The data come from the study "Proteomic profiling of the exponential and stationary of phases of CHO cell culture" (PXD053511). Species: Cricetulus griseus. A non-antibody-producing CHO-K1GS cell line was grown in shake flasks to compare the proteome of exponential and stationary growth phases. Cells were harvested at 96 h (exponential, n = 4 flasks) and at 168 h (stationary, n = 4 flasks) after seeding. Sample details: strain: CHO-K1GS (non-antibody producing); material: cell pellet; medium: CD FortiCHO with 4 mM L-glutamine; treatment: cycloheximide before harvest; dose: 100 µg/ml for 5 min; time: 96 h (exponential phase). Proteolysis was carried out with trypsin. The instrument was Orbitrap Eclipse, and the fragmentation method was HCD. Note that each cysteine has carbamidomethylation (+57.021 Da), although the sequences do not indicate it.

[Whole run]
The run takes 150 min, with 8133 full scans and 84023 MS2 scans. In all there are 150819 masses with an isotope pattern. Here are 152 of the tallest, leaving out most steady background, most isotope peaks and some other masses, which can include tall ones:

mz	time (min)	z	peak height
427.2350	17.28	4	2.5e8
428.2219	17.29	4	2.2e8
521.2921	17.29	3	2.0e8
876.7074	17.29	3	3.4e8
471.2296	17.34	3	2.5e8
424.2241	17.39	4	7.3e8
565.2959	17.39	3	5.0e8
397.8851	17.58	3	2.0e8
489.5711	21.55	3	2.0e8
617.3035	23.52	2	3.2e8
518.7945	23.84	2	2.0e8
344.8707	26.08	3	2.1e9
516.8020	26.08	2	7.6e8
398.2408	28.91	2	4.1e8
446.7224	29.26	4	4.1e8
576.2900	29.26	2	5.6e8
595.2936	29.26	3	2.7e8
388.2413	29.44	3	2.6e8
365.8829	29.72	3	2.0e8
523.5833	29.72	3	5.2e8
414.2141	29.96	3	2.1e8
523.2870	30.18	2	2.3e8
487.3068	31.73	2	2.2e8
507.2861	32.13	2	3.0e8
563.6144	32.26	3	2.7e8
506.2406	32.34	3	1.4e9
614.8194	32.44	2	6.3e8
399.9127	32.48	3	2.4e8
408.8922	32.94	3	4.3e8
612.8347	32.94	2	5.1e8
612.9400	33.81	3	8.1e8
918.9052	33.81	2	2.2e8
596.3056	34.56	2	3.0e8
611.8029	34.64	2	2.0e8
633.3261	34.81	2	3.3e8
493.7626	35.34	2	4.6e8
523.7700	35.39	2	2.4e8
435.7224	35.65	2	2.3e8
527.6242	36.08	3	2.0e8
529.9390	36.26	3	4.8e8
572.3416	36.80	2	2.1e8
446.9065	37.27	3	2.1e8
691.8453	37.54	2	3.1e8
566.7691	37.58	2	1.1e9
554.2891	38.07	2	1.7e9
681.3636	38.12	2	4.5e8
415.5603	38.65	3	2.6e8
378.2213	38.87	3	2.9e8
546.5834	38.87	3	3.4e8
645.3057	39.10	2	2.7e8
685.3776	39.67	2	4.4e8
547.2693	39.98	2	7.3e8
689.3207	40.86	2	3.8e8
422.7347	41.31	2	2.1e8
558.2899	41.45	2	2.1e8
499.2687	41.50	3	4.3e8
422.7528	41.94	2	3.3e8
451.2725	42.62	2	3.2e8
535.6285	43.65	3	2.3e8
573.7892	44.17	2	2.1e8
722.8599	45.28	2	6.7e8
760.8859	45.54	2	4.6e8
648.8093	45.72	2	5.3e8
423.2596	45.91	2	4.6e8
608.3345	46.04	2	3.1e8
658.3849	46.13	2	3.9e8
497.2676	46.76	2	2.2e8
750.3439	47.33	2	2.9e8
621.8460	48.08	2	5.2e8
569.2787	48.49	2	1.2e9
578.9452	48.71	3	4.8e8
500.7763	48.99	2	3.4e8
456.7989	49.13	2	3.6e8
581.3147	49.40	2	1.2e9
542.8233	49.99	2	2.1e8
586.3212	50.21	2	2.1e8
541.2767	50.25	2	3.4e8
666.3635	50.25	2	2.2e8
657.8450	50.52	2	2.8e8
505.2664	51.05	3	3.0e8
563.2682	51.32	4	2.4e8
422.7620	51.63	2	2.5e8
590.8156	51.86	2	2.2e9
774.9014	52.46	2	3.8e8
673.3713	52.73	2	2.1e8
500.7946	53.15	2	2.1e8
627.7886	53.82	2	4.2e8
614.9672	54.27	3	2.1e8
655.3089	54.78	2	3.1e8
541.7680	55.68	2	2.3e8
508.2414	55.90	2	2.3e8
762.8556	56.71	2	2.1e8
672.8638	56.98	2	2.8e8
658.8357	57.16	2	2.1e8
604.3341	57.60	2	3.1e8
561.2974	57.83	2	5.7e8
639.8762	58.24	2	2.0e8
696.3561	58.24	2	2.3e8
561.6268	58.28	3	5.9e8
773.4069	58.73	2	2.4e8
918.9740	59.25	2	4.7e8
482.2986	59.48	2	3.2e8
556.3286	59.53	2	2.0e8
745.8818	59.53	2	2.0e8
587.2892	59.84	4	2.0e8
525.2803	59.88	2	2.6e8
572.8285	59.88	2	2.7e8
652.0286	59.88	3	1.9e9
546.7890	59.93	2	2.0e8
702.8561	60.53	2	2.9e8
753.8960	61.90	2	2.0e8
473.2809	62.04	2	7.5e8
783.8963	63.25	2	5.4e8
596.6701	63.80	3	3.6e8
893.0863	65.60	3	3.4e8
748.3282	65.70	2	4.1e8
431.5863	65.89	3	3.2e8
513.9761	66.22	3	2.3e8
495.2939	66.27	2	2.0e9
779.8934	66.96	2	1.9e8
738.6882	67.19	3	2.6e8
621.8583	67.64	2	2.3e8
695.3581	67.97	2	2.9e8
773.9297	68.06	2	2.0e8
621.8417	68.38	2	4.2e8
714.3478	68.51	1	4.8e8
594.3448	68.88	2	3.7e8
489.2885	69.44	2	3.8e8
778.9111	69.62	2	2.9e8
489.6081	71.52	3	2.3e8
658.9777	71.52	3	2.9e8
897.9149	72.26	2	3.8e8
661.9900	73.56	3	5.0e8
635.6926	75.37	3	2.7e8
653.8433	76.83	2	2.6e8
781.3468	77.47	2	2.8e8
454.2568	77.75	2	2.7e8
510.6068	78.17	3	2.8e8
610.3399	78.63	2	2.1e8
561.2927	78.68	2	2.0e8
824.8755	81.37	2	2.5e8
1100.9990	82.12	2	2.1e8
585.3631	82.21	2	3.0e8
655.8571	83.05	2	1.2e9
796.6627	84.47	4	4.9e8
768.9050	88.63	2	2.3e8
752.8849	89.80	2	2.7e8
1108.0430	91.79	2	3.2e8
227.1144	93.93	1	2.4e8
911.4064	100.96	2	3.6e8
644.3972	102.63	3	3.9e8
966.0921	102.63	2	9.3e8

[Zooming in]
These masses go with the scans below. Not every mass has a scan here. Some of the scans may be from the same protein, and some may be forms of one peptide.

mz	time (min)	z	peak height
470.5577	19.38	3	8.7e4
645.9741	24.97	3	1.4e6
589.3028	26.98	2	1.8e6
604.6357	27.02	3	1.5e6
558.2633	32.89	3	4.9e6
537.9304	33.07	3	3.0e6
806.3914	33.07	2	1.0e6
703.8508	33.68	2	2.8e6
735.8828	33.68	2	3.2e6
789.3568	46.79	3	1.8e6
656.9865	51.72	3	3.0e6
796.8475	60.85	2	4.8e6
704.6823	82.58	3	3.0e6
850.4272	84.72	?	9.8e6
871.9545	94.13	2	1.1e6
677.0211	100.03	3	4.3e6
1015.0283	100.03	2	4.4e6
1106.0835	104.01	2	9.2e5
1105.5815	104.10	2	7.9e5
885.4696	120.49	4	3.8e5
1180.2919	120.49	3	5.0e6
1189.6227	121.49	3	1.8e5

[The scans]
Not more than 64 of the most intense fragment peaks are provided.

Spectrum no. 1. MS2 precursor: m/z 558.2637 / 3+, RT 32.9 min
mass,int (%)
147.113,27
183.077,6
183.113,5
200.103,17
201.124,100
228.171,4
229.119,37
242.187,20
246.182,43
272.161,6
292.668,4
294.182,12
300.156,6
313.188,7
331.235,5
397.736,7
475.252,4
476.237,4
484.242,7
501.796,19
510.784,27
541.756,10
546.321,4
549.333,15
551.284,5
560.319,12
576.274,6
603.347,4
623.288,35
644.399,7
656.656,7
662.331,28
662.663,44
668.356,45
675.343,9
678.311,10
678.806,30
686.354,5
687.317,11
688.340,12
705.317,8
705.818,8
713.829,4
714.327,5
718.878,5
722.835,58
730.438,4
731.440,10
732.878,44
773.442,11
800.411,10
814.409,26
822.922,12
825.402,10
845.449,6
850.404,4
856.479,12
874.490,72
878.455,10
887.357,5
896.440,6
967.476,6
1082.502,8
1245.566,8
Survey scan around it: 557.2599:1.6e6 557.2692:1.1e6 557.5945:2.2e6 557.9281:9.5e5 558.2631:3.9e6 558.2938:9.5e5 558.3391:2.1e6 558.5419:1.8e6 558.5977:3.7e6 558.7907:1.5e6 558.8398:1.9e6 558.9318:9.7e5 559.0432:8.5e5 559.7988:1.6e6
Putative IDs:
1. DLAQYDAAHHQEFK, very high
Source protein: Nucleobindin-1 (Nucb1, A0A061I451)
Peak labels:
ion	m/z
y_1	147.113
y_2	294.182
y_4	551.284
y_5	688.340
y_6	825.402
y_7	896.440
y_8	967.476
y_8 2+	484.242
y_9	1082.502
y_9 2+	541.756
y_10	1245.566
y_10 2+	623.288
y_11 2+	687.317
y_12 2+	722.835
b_2	229.119
b_3	300.156
y_11-H2O 2+	678.311
y_11-NH3 2+	678.806
y_12-H2O 2+	713.829
y_12-NH3 2+	714.327
a_2	201.124
a_3	272.161
AQ internal	200.103
LAQ internal	313.188
Probably mixed in: LKTEAEIALK (2+), giving b_2 242.187, y_3 331.235, y_6 644.399, y_7 773.442, b_8 856.479, y_8 874.490

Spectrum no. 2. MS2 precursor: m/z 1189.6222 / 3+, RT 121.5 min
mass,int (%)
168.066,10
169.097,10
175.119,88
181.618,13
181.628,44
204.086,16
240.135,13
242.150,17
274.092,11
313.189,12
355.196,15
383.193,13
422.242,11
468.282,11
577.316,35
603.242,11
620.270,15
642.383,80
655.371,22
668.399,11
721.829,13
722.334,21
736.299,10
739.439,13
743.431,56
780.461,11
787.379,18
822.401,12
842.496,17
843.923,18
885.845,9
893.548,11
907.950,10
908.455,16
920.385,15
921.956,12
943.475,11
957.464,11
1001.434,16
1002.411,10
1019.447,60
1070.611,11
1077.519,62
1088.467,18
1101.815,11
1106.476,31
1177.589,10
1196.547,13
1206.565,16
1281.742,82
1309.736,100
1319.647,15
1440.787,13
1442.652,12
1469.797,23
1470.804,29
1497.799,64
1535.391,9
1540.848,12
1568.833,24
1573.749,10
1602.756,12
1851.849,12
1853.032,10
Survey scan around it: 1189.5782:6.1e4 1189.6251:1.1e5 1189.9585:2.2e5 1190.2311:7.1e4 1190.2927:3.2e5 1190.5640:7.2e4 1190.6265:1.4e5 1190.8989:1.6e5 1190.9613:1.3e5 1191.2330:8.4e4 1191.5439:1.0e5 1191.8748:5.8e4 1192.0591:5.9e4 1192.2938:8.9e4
Putative IDs:
1. ASFANEDGQVSPGSLLLAGAIAGMPAAS[Formyl]LVTPADVIK, low
Source protein: Electrogenic aspartate/glutamate antiporter SLC25A13, mitochondrial (Slc25a13, A0A9J7F2J3), if the peptide is right
Peak labels:
ion	m/z
y_6	642.383
y_7	743.431
y_8	842.496
y_10	1070.611
y_13	1309.736
y_13 2+	655.371
y_14	1440.787
y_15	1497.799
y_16	1568.833
b_6	620.270
b_9	920.385
b_10	1019.447
b_11	1106.476
b_16	1573.749
b_6-NH3	603.242
b_10-H2O	1001.434
b_10-NH3	1002.411
b_11-H2O	1088.467
b_15-H2O	1442.652
PA internal	169.097
PAA internal	240.135
LAG internal	242.150
LAGA internal	313.189
PGSL internal	355.196
PADV internal	383.193
PGSLL internal	468.282

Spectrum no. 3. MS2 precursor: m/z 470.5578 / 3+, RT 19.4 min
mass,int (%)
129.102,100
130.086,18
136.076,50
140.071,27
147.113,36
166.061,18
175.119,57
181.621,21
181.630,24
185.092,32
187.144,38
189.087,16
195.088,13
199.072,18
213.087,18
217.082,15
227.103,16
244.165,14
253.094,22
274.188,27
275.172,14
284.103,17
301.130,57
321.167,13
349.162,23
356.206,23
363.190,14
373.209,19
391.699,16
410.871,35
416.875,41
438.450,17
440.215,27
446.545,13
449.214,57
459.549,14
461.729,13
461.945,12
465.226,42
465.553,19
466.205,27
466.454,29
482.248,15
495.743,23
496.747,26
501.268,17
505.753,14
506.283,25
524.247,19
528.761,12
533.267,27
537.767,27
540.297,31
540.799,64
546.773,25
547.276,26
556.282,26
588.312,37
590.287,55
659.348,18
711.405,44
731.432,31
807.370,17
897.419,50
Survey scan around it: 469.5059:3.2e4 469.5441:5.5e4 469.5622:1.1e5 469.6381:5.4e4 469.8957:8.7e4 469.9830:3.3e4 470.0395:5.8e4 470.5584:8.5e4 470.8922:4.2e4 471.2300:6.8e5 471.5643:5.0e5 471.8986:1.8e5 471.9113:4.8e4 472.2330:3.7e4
Putative IDs:
1. ETSEDHPIGAPEK, very high
Source protein: Nuclear autoantigenic sperm protein (Nasp, A0A8C2QDE0)
Peak labels:
ion	m/z
y_1	147.113
y_3	373.209
y_5	501.268
y_7	711.405
y_7 2+	356.206
y_9 2+	482.248
y_10 2+	546.773
y_11 2+	590.287
y_1-H2O	129.102
y_1-NH3	130.086
y_10-H2O 2+	537.767
b_2-H2O	213.087
y_10 2+ 13C	547.276

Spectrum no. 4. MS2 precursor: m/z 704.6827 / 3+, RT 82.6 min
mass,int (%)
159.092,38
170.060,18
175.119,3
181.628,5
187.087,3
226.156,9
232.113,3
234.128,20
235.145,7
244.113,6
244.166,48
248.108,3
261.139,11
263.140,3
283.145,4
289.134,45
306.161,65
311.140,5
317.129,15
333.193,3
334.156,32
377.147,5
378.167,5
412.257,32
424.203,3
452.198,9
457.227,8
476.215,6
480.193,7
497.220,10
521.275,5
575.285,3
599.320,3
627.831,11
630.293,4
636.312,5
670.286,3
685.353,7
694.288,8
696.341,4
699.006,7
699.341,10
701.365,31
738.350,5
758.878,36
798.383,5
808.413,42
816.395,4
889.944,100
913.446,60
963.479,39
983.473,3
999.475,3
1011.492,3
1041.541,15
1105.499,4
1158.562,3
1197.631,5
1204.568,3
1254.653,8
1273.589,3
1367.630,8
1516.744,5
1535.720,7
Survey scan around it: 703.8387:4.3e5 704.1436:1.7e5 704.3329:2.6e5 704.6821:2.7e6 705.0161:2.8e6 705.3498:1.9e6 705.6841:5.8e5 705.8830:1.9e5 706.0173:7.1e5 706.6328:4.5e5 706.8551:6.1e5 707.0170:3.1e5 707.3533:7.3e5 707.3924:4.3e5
Putative IDs:
1. WFYVDFGGVKPMGSEPAPK, very high
Source protein: Electrogenic aspartate/glutamate antiporter SLC25A13, mitochondrial (Slc25a13, A0A9J7F2J3)
Peak labels:
ion	m/z
y_2	244.166
y_4	412.257
y_7	685.353
y_8	816.395
y_9	913.446
y_9 2+	457.227
y_10	1041.541
y_10 2+	521.275
y_12	1197.631
y_12 2+	599.320
y_13	1254.653
y_13 2+	627.831
y_14 2+	701.365
y_15	1516.744
y_15 2+	758.878
y_16 2+	808.413
y_17 2+	889.944
y_18 2+	963.479
b_2	334.156
b_3	497.220
b_18 2+	983.473
y_2-H2O	226.156
y_8-H2O	798.383
a_2	306.161
p-NH3 3+	699.006
YV-CO internal	235.145
YV internal	263.140
FY-CO internal	283.145
FY internal	311.140
DFGG internal	377.147
YVD internal	378.167
imm(W)	159.092
p-NH3 3+ 13C	699.341

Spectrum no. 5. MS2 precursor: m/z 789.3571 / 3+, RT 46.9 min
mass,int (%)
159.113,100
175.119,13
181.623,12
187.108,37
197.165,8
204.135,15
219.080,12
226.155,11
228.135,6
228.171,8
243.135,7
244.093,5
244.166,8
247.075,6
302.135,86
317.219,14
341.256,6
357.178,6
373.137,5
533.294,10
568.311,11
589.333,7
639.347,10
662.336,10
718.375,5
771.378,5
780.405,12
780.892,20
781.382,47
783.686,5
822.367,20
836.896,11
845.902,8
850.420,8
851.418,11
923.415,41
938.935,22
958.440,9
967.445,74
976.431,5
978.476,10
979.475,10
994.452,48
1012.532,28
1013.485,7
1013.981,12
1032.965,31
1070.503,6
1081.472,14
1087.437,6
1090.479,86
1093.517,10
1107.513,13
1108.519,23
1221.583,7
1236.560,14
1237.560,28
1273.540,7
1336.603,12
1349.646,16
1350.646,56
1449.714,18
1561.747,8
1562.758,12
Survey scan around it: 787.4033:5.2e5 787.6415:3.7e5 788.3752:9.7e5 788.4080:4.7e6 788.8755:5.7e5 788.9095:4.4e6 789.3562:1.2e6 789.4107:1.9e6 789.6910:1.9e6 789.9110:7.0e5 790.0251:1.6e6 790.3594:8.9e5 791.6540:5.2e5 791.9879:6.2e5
Putative IDs:
1. SVDMGGEEPKDQVATCESELGK, very high
Source protein: Nuclear autoantigenic sperm protein (Nasp, A0A8C2QDE0)
Peak labels:
ion	m/z
y_2	204.135
y_3	317.219
y_3 2+	159.113
y_5	533.294
y_6	662.336
y_7	822.367
y_8	923.415
y_9	994.452
y_10	1093.517
y_11	1221.583
y_12	1336.603
y_14	1561.747
y_14 2+	781.382
y_15 2+	845.902
y_17 2+	938.935
y_18 2+	967.445
y_19 2+	1032.965
y_20 2+	1090.479
b_2	187.108
b_3	302.135
b_12	1273.540
y_15-H2O 2+	836.896
y_18-H2O 2+	958.440
y_20-H2O 2+	1081.472
p-NH3 3+	783.686
DM-CO internal	219.080
PK internal	226.155
QV internal	228.135
EL internal	243.135
DQ internal	244.093
DM internal	247.075
GGEE internal	373.137
PKDQV internal	568.311
PKDQVA internal	639.347
y_14 13C	1562.758

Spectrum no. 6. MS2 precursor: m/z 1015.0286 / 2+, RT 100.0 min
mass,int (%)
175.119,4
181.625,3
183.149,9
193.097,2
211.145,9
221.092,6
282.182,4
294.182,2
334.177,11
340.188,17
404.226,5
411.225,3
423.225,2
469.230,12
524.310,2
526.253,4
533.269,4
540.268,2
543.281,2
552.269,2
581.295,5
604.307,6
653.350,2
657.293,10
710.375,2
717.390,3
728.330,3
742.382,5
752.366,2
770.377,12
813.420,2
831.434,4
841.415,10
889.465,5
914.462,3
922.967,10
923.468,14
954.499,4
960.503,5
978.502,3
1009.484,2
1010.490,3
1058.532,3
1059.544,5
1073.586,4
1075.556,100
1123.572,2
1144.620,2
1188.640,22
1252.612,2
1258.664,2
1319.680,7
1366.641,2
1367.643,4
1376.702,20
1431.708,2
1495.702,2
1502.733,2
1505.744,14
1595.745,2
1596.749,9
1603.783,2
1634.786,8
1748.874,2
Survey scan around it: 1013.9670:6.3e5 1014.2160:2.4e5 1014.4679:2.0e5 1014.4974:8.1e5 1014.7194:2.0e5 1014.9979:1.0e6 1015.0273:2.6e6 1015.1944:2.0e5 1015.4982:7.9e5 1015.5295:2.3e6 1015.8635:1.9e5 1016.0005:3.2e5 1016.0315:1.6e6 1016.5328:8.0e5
Putative IDs:
1. IAPLEEGMLPFNLAETQR, very high
Source protein: Electrogenic aspartate/glutamate antiporter SLC25A13, mitochondrial (Slc25a13, A0A9J7F2J3)
Peak labels:
ion	m/z
y_1	175.119
y_3	404.226
y_4	533.269
y_5	604.307
y_6	717.390
y_7	831.434
y_8	978.502
y_9	1075.556
y_10	1188.640
y_11	1319.680
y_12	1376.702
y_13	1505.744
y_14	1634.786
y_16 2+	922.967
b_3	282.182
b_5	524.310
b_6	653.350
b_7	710.375
b_8	841.415
b_9	954.499
y_7-H2O	813.420
y_9-NH3	1058.532
PL-CO internal	183.149
PL internal	211.145
PLE internal	340.188
APLE internal	411.225
PLEE internal	469.230
PLEEG internal	526.253
PLEEGM internal	657.293
y_16 2+ 13C	923.468
Probably mixed in: GYLVTQDELDQTLEEFK (2+), giving b_2 221.092, y_2 294.182, b_3 334.177, y_3 423.225, y_4 552.269, y_8 1009.484, y_11 1366.641, y_13 1595.745

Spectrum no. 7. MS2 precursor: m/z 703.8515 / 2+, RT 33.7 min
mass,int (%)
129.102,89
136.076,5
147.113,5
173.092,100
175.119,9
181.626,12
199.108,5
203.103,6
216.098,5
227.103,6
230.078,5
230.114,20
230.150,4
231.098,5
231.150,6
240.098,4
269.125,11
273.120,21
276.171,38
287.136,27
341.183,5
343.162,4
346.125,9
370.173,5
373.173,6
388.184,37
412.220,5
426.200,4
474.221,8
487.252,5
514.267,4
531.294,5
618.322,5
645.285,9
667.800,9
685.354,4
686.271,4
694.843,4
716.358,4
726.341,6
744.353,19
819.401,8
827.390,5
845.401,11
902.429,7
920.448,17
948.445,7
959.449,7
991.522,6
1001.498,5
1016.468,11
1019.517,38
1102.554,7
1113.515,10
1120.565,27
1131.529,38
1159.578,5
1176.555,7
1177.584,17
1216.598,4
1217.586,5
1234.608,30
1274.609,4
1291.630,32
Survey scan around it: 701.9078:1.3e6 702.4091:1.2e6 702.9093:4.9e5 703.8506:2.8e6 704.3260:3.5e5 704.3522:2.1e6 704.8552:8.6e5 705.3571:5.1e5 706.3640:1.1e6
Putative IDs:
1. FKPSASTSNVTGGGP, very high
Source protein: Electrogenic aspartate/glutamate antiporter SLC25A13, mitochondrial (Slc25a13, A0A9J7F2J3)
Peak labels:
ion	m/z
y_2	173.092
y_3	230.114
y_4	287.136
y_5	388.184
y_6	487.252
y_13	1131.529
b_2	276.171
b_5	531.294
b_6	618.322
b_9	920.448
b_10	1019.517
b_11	1120.565
b_12	1177.584
b_13	1234.608
b_14	1291.630
y_4-H2O	269.125
y_5-H2O	370.173
y_12-H2O	1016.468
y_13-H2O	1113.515
b_5-NH3	514.267
b_10-H2O	1001.498
b_11-H2O	1102.554
b_12-H2O	1159.578
b_13-H2O	1216.598
b_13-NH3	1217.586
b_14-NH3	1274.609
a_10	991.522
p-H2O 2+	694.843
TGG internal	216.098
TGGG internal	273.120
PSAS internal	343.162

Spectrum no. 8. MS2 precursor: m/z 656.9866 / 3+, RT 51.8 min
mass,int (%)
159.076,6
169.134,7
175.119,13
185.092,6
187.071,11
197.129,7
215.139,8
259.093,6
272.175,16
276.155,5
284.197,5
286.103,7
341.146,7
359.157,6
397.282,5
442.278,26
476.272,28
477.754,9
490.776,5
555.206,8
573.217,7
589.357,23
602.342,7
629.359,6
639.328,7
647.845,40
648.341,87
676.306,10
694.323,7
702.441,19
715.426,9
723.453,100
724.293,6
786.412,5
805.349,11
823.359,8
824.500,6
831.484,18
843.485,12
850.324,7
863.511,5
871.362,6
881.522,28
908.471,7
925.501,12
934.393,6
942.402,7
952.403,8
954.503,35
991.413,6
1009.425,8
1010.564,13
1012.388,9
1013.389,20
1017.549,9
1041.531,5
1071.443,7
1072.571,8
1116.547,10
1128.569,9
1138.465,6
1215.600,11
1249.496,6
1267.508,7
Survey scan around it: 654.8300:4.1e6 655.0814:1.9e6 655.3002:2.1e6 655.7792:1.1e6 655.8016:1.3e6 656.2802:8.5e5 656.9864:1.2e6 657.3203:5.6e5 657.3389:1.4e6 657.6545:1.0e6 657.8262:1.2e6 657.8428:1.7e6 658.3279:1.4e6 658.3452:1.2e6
Putative IDs:
1. EAVHQEEEGEELISIEK, very high
Source protein: Nuclear autoantigenic sperm protein (Nasp, A0A8C2QDE0)
Peak labels:
ion	m/z
y_2	276.155
y_4	476.272
y_5	589.357
y_6	702.441
y_7	831.484
y_9	1017.549
b_6	694.323
b_7	823.359
b_8	952.403
b_9	1009.425
b_10	1138.465
b_11	1267.508
b_6-H2O	676.306
b_7-H2O	805.349
b_8-H2O	934.393
b_9-H2O	991.413
b_11-H2O	1249.496
Probably mixed in: SSEEGTPALPGIR (2+), giving y_1 175.119, y_4 442.278, y_7 723.453, y_8 824.500, y_9 881.522, y_10 1010.564

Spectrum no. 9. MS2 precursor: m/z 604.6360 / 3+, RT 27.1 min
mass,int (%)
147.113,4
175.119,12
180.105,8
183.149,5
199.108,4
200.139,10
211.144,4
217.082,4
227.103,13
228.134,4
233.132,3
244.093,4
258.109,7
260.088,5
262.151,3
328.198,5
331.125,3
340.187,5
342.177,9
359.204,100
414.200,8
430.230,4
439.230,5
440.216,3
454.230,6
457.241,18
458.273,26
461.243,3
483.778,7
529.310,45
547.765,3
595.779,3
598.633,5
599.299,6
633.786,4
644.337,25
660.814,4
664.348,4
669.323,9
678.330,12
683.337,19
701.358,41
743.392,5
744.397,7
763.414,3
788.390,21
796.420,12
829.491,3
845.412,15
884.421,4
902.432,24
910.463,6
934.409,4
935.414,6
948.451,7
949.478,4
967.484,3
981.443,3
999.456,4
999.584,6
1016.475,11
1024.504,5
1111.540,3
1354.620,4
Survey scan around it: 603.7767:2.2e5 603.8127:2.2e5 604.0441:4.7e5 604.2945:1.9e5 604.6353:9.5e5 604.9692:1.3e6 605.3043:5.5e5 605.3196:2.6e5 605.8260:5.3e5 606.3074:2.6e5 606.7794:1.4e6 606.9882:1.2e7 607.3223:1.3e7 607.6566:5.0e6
Putative IDs:
1. AKQEPELNGGSGDAVPSR, very high
Source protein: Nuclear autoantigenic sperm protein (Nasp, A0A8C2QDE0)
Peak labels:
ion	m/z
y_1	175.119
y_2	262.151
y_3	359.204
y_3 2+	180.105
y_4	458.273
y_5	529.310
y_6	644.337
y_7	701.358
y_8	788.390
y_9	845.412
y_10	902.432
y_11	1016.475
y_14 2+	678.330
b_2	200.139
b_3	328.198
b_4	457.241
b_6	683.337
b_7	796.420
b_8	910.463
b_9	967.484
b_10	1024.504
b_11	1111.540
b_14	1354.620
y_9-H2O 2+	414.200
y_10-H2O	884.421
y_11-NH3	999.456
y_14-H2O 2+	669.323
b_4-H2O	439.230
b_4-NH3	440.216
b_9-H2O	949.478
b_11-NH3 2+	547.765
b_13-NH3 2+	633.786
p-H2O 3+	598.633
EP-CO internal	199.108
EP internal	227.103
LN internal	228.134
GDA internal	244.093
QE internal	258.109
SGD internal	260.088
SGDA internal	331.125
PEL internal	340.187
LNGG internal	342.177
PELN internal	454.230

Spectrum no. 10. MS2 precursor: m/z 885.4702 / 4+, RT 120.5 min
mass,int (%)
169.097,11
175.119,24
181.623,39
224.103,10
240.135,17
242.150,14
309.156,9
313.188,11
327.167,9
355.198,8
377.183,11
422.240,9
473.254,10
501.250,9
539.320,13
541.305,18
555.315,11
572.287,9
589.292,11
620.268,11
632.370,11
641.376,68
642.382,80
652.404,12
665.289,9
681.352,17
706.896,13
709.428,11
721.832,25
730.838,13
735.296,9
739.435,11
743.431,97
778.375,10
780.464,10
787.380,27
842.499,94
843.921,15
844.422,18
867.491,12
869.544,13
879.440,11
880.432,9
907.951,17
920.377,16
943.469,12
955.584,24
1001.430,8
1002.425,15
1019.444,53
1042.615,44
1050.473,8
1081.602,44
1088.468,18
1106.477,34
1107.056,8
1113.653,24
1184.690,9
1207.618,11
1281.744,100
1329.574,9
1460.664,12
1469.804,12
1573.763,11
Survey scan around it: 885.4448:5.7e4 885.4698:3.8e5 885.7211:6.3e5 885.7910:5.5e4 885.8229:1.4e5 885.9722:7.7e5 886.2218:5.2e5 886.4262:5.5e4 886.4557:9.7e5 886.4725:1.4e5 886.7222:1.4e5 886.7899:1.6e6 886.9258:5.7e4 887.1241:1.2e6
Putative IDs:
1. ASFANEDGQVSPGSLLLAGAIAGMPAASLVTPADVIK, very high
Source protein: Electrogenic aspartate/glutamate antiporter SLC25A13, mitochondrial (Slc25a13, A0A9J7F2J3)
Peak labels:
ion	m/z
y_6	642.382
y_7	743.431
y_8	842.499
y_9	955.584
y_10	1042.615
y_11	1113.653
y_12	1184.690
y_13	1281.744
y_13 2+	641.376
y_14 2+	706.896
y_15	1469.804
b_4	377.183
b_6	620.268
b_7	735.296
b_9	920.377
b_10	1019.444
b_11	1106.477
b_15	1460.664
b_16	1573.763
y_13-H2O 2+	632.370
b_10-H2O	1001.430
b_10-NH3	1002.425
b_11-H2O	1088.468
b_14-H2O	1329.574
PA internal	169.097
PAA internal	240.135
LAG internal	242.150
LAGA internal	313.188
PAAS internal	327.167
PGSL internal	355.198
PAASLV internal	539.320

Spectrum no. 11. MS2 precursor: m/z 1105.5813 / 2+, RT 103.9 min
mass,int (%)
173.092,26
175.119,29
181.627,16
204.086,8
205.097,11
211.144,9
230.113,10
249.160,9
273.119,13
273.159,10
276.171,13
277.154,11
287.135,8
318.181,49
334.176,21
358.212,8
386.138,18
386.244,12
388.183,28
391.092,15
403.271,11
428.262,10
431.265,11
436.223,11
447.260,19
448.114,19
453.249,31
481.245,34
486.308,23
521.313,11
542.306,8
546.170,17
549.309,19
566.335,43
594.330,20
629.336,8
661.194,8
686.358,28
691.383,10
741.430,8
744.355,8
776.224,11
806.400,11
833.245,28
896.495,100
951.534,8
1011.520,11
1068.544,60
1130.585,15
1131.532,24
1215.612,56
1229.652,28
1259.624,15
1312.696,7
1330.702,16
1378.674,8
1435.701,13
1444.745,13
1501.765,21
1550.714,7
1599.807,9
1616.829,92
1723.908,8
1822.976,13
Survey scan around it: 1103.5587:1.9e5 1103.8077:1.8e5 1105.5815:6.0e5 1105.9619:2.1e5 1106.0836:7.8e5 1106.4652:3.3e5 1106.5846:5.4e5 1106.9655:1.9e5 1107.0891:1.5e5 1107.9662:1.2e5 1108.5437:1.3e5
Relative to scan 7, the neutral mass is about 803.46 Da heavier. Recurring here: that scan's y_2, y_3, y_4, y_5 and y_13. Moved by the same mass: that scan's b_9 to 1723.908 (b_16 here), b_10 to 1822.976 (b_17 here).
Putative IDs:
1. FGLYLPLFKPSASTSNVTGGGP, very high
Source protein: Electrogenic aspartate/glutamate antiporter SLC25A13, mitochondrial (Slc25a13, A0A9J7F2J3)
Peak labels:
ion	m/z
y_2	173.092
y_3	230.113
y_4	287.135
y_5	388.183
y_13	1131.532
y_14	1259.624
y_17	1616.829
b_2	205.097
b_3	318.181
b_4	481.245
b_5	594.330
b_6	691.383
b_8	951.534
b_16	1723.908
b_17	1822.976
y_16-H2O	1501.765
y_17-NH3	1599.807
a_4	453.249
a_5	566.335
TGGG internal	273.119
GLY internal	334.176
PLF internal	358.212
GLYL internal	447.260
PLFK internal	486.308

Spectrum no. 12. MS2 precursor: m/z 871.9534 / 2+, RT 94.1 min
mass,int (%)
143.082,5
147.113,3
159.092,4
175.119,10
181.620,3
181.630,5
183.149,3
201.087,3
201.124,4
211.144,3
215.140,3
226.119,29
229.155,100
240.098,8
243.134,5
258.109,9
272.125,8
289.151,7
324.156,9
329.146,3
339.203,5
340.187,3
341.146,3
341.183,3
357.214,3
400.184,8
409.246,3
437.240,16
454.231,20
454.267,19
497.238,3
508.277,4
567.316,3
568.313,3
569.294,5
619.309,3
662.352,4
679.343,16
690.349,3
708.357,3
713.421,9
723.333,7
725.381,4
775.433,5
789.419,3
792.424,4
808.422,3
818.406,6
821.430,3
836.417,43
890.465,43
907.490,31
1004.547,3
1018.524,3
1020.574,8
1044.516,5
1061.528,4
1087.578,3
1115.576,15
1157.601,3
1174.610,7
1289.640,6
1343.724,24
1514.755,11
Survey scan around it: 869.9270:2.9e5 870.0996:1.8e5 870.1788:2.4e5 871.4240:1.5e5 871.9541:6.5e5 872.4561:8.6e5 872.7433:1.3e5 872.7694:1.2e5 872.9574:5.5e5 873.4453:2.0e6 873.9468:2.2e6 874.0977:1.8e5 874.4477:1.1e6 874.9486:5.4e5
Putative IDs:
1. AAEQPPELPQLDPQPL, very high
Source protein: Nucleobindin-1 (Nucb1, A0A061I451)
Peak labels:
ion	m/z
y_2	229.155
y_3	357.214
y_4	454.267
y_5	569.294
y_8	907.490
y_9	1020.574
y_12	1343.724
b_2	143.082
b_3	272.125
b_4	400.184
b_5	497.238
b_7	723.333
b_8	836.417
b_10	1061.528
b_11	1174.610
b_12	1289.640
b_14	1514.755
y_2-H2O	211.144
y_3-H2O	339.203
y_3-NH3	340.187
y_4-NH3	437.240
y_7-H2O	792.424
y_8-NH3	890.465
b_8-H2O	818.406
a_8	808.422
AE internal	201.087
EL-CO internal	215.140
QP internal	226.119
EQ-H2O internal	240.098
EL internal	243.134
EQ internal	258.109
PPE internal	324.156
AEQ internal	329.146
DPQ internal	341.146
PQLD internal	454.231
PPELPQ internal	662.352
PQLDPQ internal	679.343

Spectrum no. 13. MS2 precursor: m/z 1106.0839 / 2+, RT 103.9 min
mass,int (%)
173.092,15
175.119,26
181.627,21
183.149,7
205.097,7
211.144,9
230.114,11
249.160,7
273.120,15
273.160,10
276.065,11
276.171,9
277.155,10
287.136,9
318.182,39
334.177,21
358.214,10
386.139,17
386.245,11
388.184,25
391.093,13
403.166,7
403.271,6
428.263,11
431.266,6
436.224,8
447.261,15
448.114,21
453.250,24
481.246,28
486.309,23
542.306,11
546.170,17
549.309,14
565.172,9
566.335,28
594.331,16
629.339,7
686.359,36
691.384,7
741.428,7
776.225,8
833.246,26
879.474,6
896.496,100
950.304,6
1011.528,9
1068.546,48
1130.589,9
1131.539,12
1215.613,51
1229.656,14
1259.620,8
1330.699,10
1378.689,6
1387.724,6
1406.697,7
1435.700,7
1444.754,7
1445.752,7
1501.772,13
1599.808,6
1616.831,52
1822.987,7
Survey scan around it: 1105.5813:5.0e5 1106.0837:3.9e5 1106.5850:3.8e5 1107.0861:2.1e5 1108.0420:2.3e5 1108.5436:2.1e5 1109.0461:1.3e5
Putative IDs:
1. FGLYLPLFKPSASTSNVTGGGP selected as M+1, very high
Source protein: Electrogenic aspartate/glutamate antiporter SLC25A13, mitochondrial (Slc25a13, A0A9J7F2J3)
Peak labels:
ion	m/z
y_2	173.092
y_3	230.114
y_4	287.136
y_5	388.184
y_13	1131.539
y_14	1259.620
y_15	1406.697
y_17	1616.831
b_2	205.097
b_3	318.182
b_4	481.246
b_5	594.331
b_6	691.384
b_17	1822.987
y_16-H2O	1501.772
y_17-NH3	1599.808
a_4	453.250
a_5	566.335
TGGG internal	273.120
GLY internal	334.177
PLF internal	358.214
GLYL internal	447.261
PLFK internal	486.309

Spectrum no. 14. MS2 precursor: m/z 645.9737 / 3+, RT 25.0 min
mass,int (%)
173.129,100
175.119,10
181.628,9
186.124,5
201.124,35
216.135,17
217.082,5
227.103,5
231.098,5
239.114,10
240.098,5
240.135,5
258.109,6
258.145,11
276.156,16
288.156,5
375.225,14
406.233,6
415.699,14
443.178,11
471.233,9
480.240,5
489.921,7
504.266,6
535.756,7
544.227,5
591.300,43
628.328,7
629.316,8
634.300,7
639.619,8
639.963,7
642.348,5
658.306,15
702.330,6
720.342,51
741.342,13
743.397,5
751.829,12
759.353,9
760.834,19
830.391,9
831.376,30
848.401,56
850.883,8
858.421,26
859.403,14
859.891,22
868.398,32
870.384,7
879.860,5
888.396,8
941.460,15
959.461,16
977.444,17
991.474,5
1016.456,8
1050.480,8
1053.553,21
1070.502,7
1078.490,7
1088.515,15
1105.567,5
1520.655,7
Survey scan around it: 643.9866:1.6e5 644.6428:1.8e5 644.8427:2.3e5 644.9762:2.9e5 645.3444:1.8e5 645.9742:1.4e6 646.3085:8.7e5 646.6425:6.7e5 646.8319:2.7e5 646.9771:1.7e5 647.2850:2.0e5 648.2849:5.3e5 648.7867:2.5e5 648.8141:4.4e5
Putative IDs:
1. SLSKPETDTEQESEVEK, very high
Source protein: Nuclear autoantigenic sperm protein (Nasp, A0A8C2QDE0)
Peak labels:
ion	m/z
y_2	276.156
y_3	375.225
y_4	504.266
y_5	591.300
y_6	720.342
y_7	848.401
y_8	977.444
y_9	1078.490
y_13	1520.655
y_13 2+	760.834
y_15 2+	868.398
b_2	201.124
b_3	288.156
b_6	642.348
b_7	743.397
b_8	858.421
b_9	959.461
b_9 2+	480.240
b_10	1088.515
y_2-H2O	258.145
y_6-H2O	702.330
y_7-H2O	830.391
y_7-NH3	831.376
y_7-H2O 2+	415.699
y_13-H2O 2+	751.829
y_15-NH3 2+	859.891
b_9-H2O	941.460
b_9-H2O 2+	471.233
b_10-H2O	1070.502
b_10-H2O 2+	535.756
a_2	173.129
SK internal	216.135
TD internal	217.082
PE internal	227.103
ET internal	231.098
EQ-H2O internal	240.098
EQ internal	258.109
PETD internal	443.178
PETDT internal	544.227

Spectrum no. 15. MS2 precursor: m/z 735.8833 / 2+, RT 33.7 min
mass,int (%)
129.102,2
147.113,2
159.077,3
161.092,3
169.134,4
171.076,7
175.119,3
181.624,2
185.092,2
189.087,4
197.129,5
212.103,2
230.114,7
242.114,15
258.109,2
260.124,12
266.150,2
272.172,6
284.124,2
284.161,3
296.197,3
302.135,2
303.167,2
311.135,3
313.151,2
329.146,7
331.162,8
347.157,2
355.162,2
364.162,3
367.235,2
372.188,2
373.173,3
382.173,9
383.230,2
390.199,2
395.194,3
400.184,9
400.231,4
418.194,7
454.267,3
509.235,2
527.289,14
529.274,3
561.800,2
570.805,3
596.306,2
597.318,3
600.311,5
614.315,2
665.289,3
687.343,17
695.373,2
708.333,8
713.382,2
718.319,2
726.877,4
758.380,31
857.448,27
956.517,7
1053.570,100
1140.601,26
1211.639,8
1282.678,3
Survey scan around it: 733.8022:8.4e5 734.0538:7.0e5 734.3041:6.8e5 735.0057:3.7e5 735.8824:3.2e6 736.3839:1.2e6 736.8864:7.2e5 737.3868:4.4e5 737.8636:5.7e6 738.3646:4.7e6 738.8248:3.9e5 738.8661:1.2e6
Putative IDs:
1. TSAASPVVASAEQPR, very high
Source protein: Protein phosphatase inhibitor 2 isoform X2 (Ppp1r2, A0A8C2MRA7)
Peak labels:
ion	m/z
y_1	175.119
y_2	272.172
y_3	400.231
y_4	529.274
y_5	600.311
y_6	687.343
y_7	758.380
y_8	857.448
y_9	956.517
y_10	1053.570
y_10 2+	527.289
y_11	1140.601
y_11 2+	570.805
y_12	1211.639
y_13	1282.678
b_2	189.087
b_3	260.124
b_4	331.162
b_5	418.194
b_7	614.315
b_8	713.382
y_11-H2O 2+	561.800
y_12-H2O 2+	597.318
b_2-H2O	171.076
b_3-H2O	242.114
b_4-H2O	313.151
b_5-H2O	400.184
b_7-H2O	596.306
b_8-H2O	695.373
a_2	161.092
a_4	303.167
a_5	390.199
p-H2O 2+	726.877
SA internal	159.077
PV-CO internal	169.134
SP internal	185.092
PV internal	197.129
SAA-H2O internal	212.103
SAA internal	230.114
EQ internal	258.109
SPV-H2O internal	266.150
SPV internal	284.161
PVV internal	296.197
AEQ-H2O internal	311.135
AEQ internal	329.146
EQP internal	355.162
PVVA internal	367.235
SPVV internal	383.230
PVVAS internal	454.267

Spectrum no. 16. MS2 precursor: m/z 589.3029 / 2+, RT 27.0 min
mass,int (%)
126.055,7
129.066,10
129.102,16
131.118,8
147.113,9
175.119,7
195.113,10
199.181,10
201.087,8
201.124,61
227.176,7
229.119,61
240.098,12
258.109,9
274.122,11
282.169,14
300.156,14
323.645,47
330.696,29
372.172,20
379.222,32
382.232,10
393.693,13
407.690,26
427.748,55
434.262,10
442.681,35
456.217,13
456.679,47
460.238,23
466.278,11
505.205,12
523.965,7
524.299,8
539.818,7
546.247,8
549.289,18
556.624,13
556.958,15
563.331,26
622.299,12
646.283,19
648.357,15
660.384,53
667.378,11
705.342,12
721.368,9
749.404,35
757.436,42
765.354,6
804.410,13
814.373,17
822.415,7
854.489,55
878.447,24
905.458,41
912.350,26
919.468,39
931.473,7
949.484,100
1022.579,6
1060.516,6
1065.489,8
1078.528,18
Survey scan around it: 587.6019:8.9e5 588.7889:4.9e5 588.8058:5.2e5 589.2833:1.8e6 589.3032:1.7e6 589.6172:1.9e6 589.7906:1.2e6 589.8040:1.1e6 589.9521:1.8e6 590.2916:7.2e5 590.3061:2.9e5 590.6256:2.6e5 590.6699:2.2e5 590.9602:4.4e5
Putative IDs:
1. VEAETVDSTVK, very high
Source protein: Nuclear autoantigenic sperm protein (Nasp, A0A8C2QDE0)
Peak labels:
ion	m/z
y_1	147.113
y_4	434.262
y_5	549.289
y_6	648.357
y_7	749.404
y_8	878.447
y_9	949.484
y_10	1078.528
b_2	229.119
b_3	300.156
y_1-H2O	129.102
y_9-H2O	931.473
y_10-H2O	1060.516
a_2	201.124

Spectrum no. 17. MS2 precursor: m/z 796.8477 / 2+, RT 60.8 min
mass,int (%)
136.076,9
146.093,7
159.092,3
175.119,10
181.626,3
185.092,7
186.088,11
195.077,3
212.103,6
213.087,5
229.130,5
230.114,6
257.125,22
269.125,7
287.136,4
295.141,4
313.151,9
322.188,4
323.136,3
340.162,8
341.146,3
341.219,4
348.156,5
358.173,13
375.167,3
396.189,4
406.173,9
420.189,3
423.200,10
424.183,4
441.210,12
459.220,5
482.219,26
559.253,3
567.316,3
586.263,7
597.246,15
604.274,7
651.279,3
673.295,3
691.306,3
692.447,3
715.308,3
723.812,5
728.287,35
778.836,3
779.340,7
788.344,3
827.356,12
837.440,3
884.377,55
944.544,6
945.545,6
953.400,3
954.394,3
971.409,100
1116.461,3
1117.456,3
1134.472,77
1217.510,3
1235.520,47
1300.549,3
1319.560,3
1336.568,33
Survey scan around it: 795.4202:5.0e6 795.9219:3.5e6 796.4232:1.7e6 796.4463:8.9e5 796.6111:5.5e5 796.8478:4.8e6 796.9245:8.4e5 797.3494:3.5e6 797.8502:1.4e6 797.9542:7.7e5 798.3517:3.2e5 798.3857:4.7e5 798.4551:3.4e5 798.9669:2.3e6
Putative IDs:
1. AGQTTYSGVMDCFR, very high
Source protein: Electrogenic aspartate/glutamate antiporter SLC25A13, mitochondrial (Slc25a13, A0A9J7F2J3)
Peak labels:
ion	m/z
y_1	175.119
y_2	322.188
y_3	482.219
y_4	597.246
y_5	728.287
y_6	827.356
y_7	884.377
y_8	971.409
y_9	1134.472
y_10	1235.520
y_11	1336.568
b_3	257.125
b_4	358.173
b_5	459.220
y_8-H2O	953.400
y_9-H2O	1116.461
y_9-NH3	1117.456
y_10-H2O	1217.510
y_12-H2O 2+	723.812
b_4-H2O	340.162
b_4-NH3	341.146
b_5-H2O	441.210
b_6-H2O	604.274
b_7-H2O	691.306
a_3	229.130
GQ internal	186.088
QT-H2O internal	212.103
QT internal	230.114
GQT-H2O internal	269.125
GQT internal	287.136
SGVM internal	375.167
imm(Y)	136.076

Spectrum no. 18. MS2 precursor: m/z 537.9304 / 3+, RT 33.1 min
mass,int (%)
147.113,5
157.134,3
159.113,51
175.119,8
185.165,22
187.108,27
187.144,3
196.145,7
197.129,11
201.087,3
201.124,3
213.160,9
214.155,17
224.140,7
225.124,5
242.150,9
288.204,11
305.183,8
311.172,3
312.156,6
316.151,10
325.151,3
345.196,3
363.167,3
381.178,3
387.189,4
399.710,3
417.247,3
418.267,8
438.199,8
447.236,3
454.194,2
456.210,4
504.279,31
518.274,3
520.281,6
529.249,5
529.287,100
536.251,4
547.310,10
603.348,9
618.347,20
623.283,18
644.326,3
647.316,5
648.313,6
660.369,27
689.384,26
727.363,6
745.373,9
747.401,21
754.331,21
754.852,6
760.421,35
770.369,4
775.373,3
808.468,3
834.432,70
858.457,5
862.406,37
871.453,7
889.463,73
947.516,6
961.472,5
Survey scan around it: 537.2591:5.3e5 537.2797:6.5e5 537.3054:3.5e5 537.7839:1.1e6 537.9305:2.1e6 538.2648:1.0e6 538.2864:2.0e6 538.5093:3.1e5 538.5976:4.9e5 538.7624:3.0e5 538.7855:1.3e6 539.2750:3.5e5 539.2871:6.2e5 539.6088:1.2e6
Putative IDs:
1. LKSEGETIMSSNMGK, high
Source protein: Coatomer subunit delta (Arcn1, G3I5S7)
Peak labels:
ion	m/z
y_1	147.113
y_5	536.251
y_6	623.283
y_7	754.331
b_6	644.326
b_7	745.373
b_8	858.457
y_2-NH3	187.108
b_7-H2O	727.363
Probably mixed in: SVEAAAELSAK (2+), giving y_3 305.183, b_3 316.151, b_4 387.189, y_4 418.267, y_5 547.310, y_6 618.347, y_7 689.384, y_8 760.421, y_9 889.463

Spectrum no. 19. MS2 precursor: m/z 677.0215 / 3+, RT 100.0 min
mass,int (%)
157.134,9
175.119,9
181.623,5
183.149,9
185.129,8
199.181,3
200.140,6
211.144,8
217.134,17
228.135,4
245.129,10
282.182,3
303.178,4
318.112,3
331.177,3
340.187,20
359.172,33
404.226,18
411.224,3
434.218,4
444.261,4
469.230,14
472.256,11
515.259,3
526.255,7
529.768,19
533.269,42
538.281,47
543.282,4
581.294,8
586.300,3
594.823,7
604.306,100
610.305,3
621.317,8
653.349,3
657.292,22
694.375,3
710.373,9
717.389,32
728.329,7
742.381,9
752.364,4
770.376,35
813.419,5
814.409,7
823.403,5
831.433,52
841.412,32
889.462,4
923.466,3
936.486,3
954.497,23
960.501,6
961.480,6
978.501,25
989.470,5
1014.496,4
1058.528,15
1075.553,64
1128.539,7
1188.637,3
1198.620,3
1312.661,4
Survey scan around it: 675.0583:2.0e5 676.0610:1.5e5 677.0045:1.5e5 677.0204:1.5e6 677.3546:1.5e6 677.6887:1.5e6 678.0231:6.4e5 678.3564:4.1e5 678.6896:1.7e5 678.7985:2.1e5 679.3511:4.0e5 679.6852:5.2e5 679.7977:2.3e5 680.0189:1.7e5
The same neutral mass as scan 6, in a different charge state and at about the same time. Shared peaks include that scan's y_3, y_4, y_5, y_6, y_7, y_8, y_9 and y_10.
Putative IDs:
1. IAPLEEGMLPFNLAETQR, very high
Source protein: Electrogenic aspartate/glutamate antiporter SLC25A13, mitochondrial (Slc25a13, A0A9J7F2J3)
Peak labels:
ion	m/z
y_1	175.119
y_2	303.178
y_3	404.226
y_4	533.269
y_5	604.306
y_6	717.389
y_7	831.433
y_8	978.501
y_9	1075.553
y_9 2+	538.281
y_10	1188.637
y_10 2+	594.823
b_2	185.129
b_3	282.182
b_6	653.349
b_7	710.373
b_8	841.412
b_9	954.497
b_11	1198.620
b_12	1312.661
y_4-H2O	515.259
y_5-H2O	586.300
y_7-H2O	813.419
y_7-NH3	814.409
y_8-NH3	961.480
y_9-NH3	1058.528
y_9-NH3 2+	529.768
b_8-H2O	823.403
b_9-H2O	936.486
a_2	157.134
PL-CO internal	183.149
NL-CO internal	200.140
PL internal	211.144
PF-CO internal	217.134
NL internal	228.135
PF internal	245.129
EGM internal	318.112
PLE internal	340.187
PFN internal	359.172
APLE internal	411.224
PLEE internal	469.230
LPFN internal	472.256
PLEEG internal	526.255
PLEEGM internal	657.292

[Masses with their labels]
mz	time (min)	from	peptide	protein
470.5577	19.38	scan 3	ETSEDHPIGAPEK	Nasp
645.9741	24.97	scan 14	SLSKPETDTEQESEVEK	Nasp
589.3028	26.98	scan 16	VEAETVDSTVK	Nasp
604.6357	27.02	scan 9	AKQEPELNGGSGDAVPSR	Nasp
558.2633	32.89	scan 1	DLAQYDAAHHQEFK	Nucb1
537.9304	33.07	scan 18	LKSEGETIMSSNMGK	Arcn1
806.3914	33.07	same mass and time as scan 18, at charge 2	LKSEGETIMSSNMGK	Arcn1
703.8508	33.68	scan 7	FKPSASTSNVTGGGP	Slc25a13
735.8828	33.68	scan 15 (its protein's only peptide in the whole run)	TSAASPVVASAEQPR	Ppp1r2 (rests on one peptide)
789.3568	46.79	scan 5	SVDMGGEEPKDQVATCESELGK	Nasp
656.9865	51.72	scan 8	EAVHQEEEGEELISIEK	Nasp
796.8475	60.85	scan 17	AGQTTYSGVMDCFR	Slc25a13
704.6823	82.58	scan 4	WFYVDFGGVKPMGSEPAPK	Slc25a13
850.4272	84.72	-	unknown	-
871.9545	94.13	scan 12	AAEQPPELPQLDPQPL	Nucb1
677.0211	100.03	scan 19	IAPLEEGMLPFNLAETQR	Slc25a13
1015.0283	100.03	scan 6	IAPLEEGMLPFNLAETQR	Slc25a13
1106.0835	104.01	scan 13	FGLYLPLFKPSASTSNVTGGGP selected as M+1	Slc25a13
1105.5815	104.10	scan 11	FGLYLPLFKPSASTSNVTGGGP	Slc25a13
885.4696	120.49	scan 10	ASFANEDGQVSPGSLLLAGAIAGMPAASLVTPADVIK	Slc25a13
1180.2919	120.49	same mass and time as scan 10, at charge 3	ASFANEDGQVSPGSLLLAGAIAGMPAASLVTPADVIK	Slc25a13
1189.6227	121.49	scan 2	ASFANEDGQVSPGSLLLAGAIAGMPAAS[Formyl]LVTPADVIK (only a guess)	Slc25a13, if the peptide is right

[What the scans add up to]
- Scans 1 and 12: 2 peptides of Nucleobindin-1 (Nucb1, A0A061I451). These scans cover residues 189-202 and 469-484 of its 484 residues.
- Scans 3, 5, 8, 9, 14 and 16: 6 peptides of Nuclear autoantigenic sperm protein (Nasp, A0A8C2QDE0). These scans cover residues 162-178, 254-270, 274-286, 293-325 and 717-734 of its 777 residues.
- Scans 4, 6, 7, 10, 11, 13, 17 and 19: 6 peptides of Electrogenic aspartate/glutamate antiporter SLC25A13, mitochondrial (Slc25a13, A0A9J7F2J3). These scans cover residues 293-310, 510-546, 555-568, 607-625 and 655-676 of its 676 residues. Scan 2 may belong here too.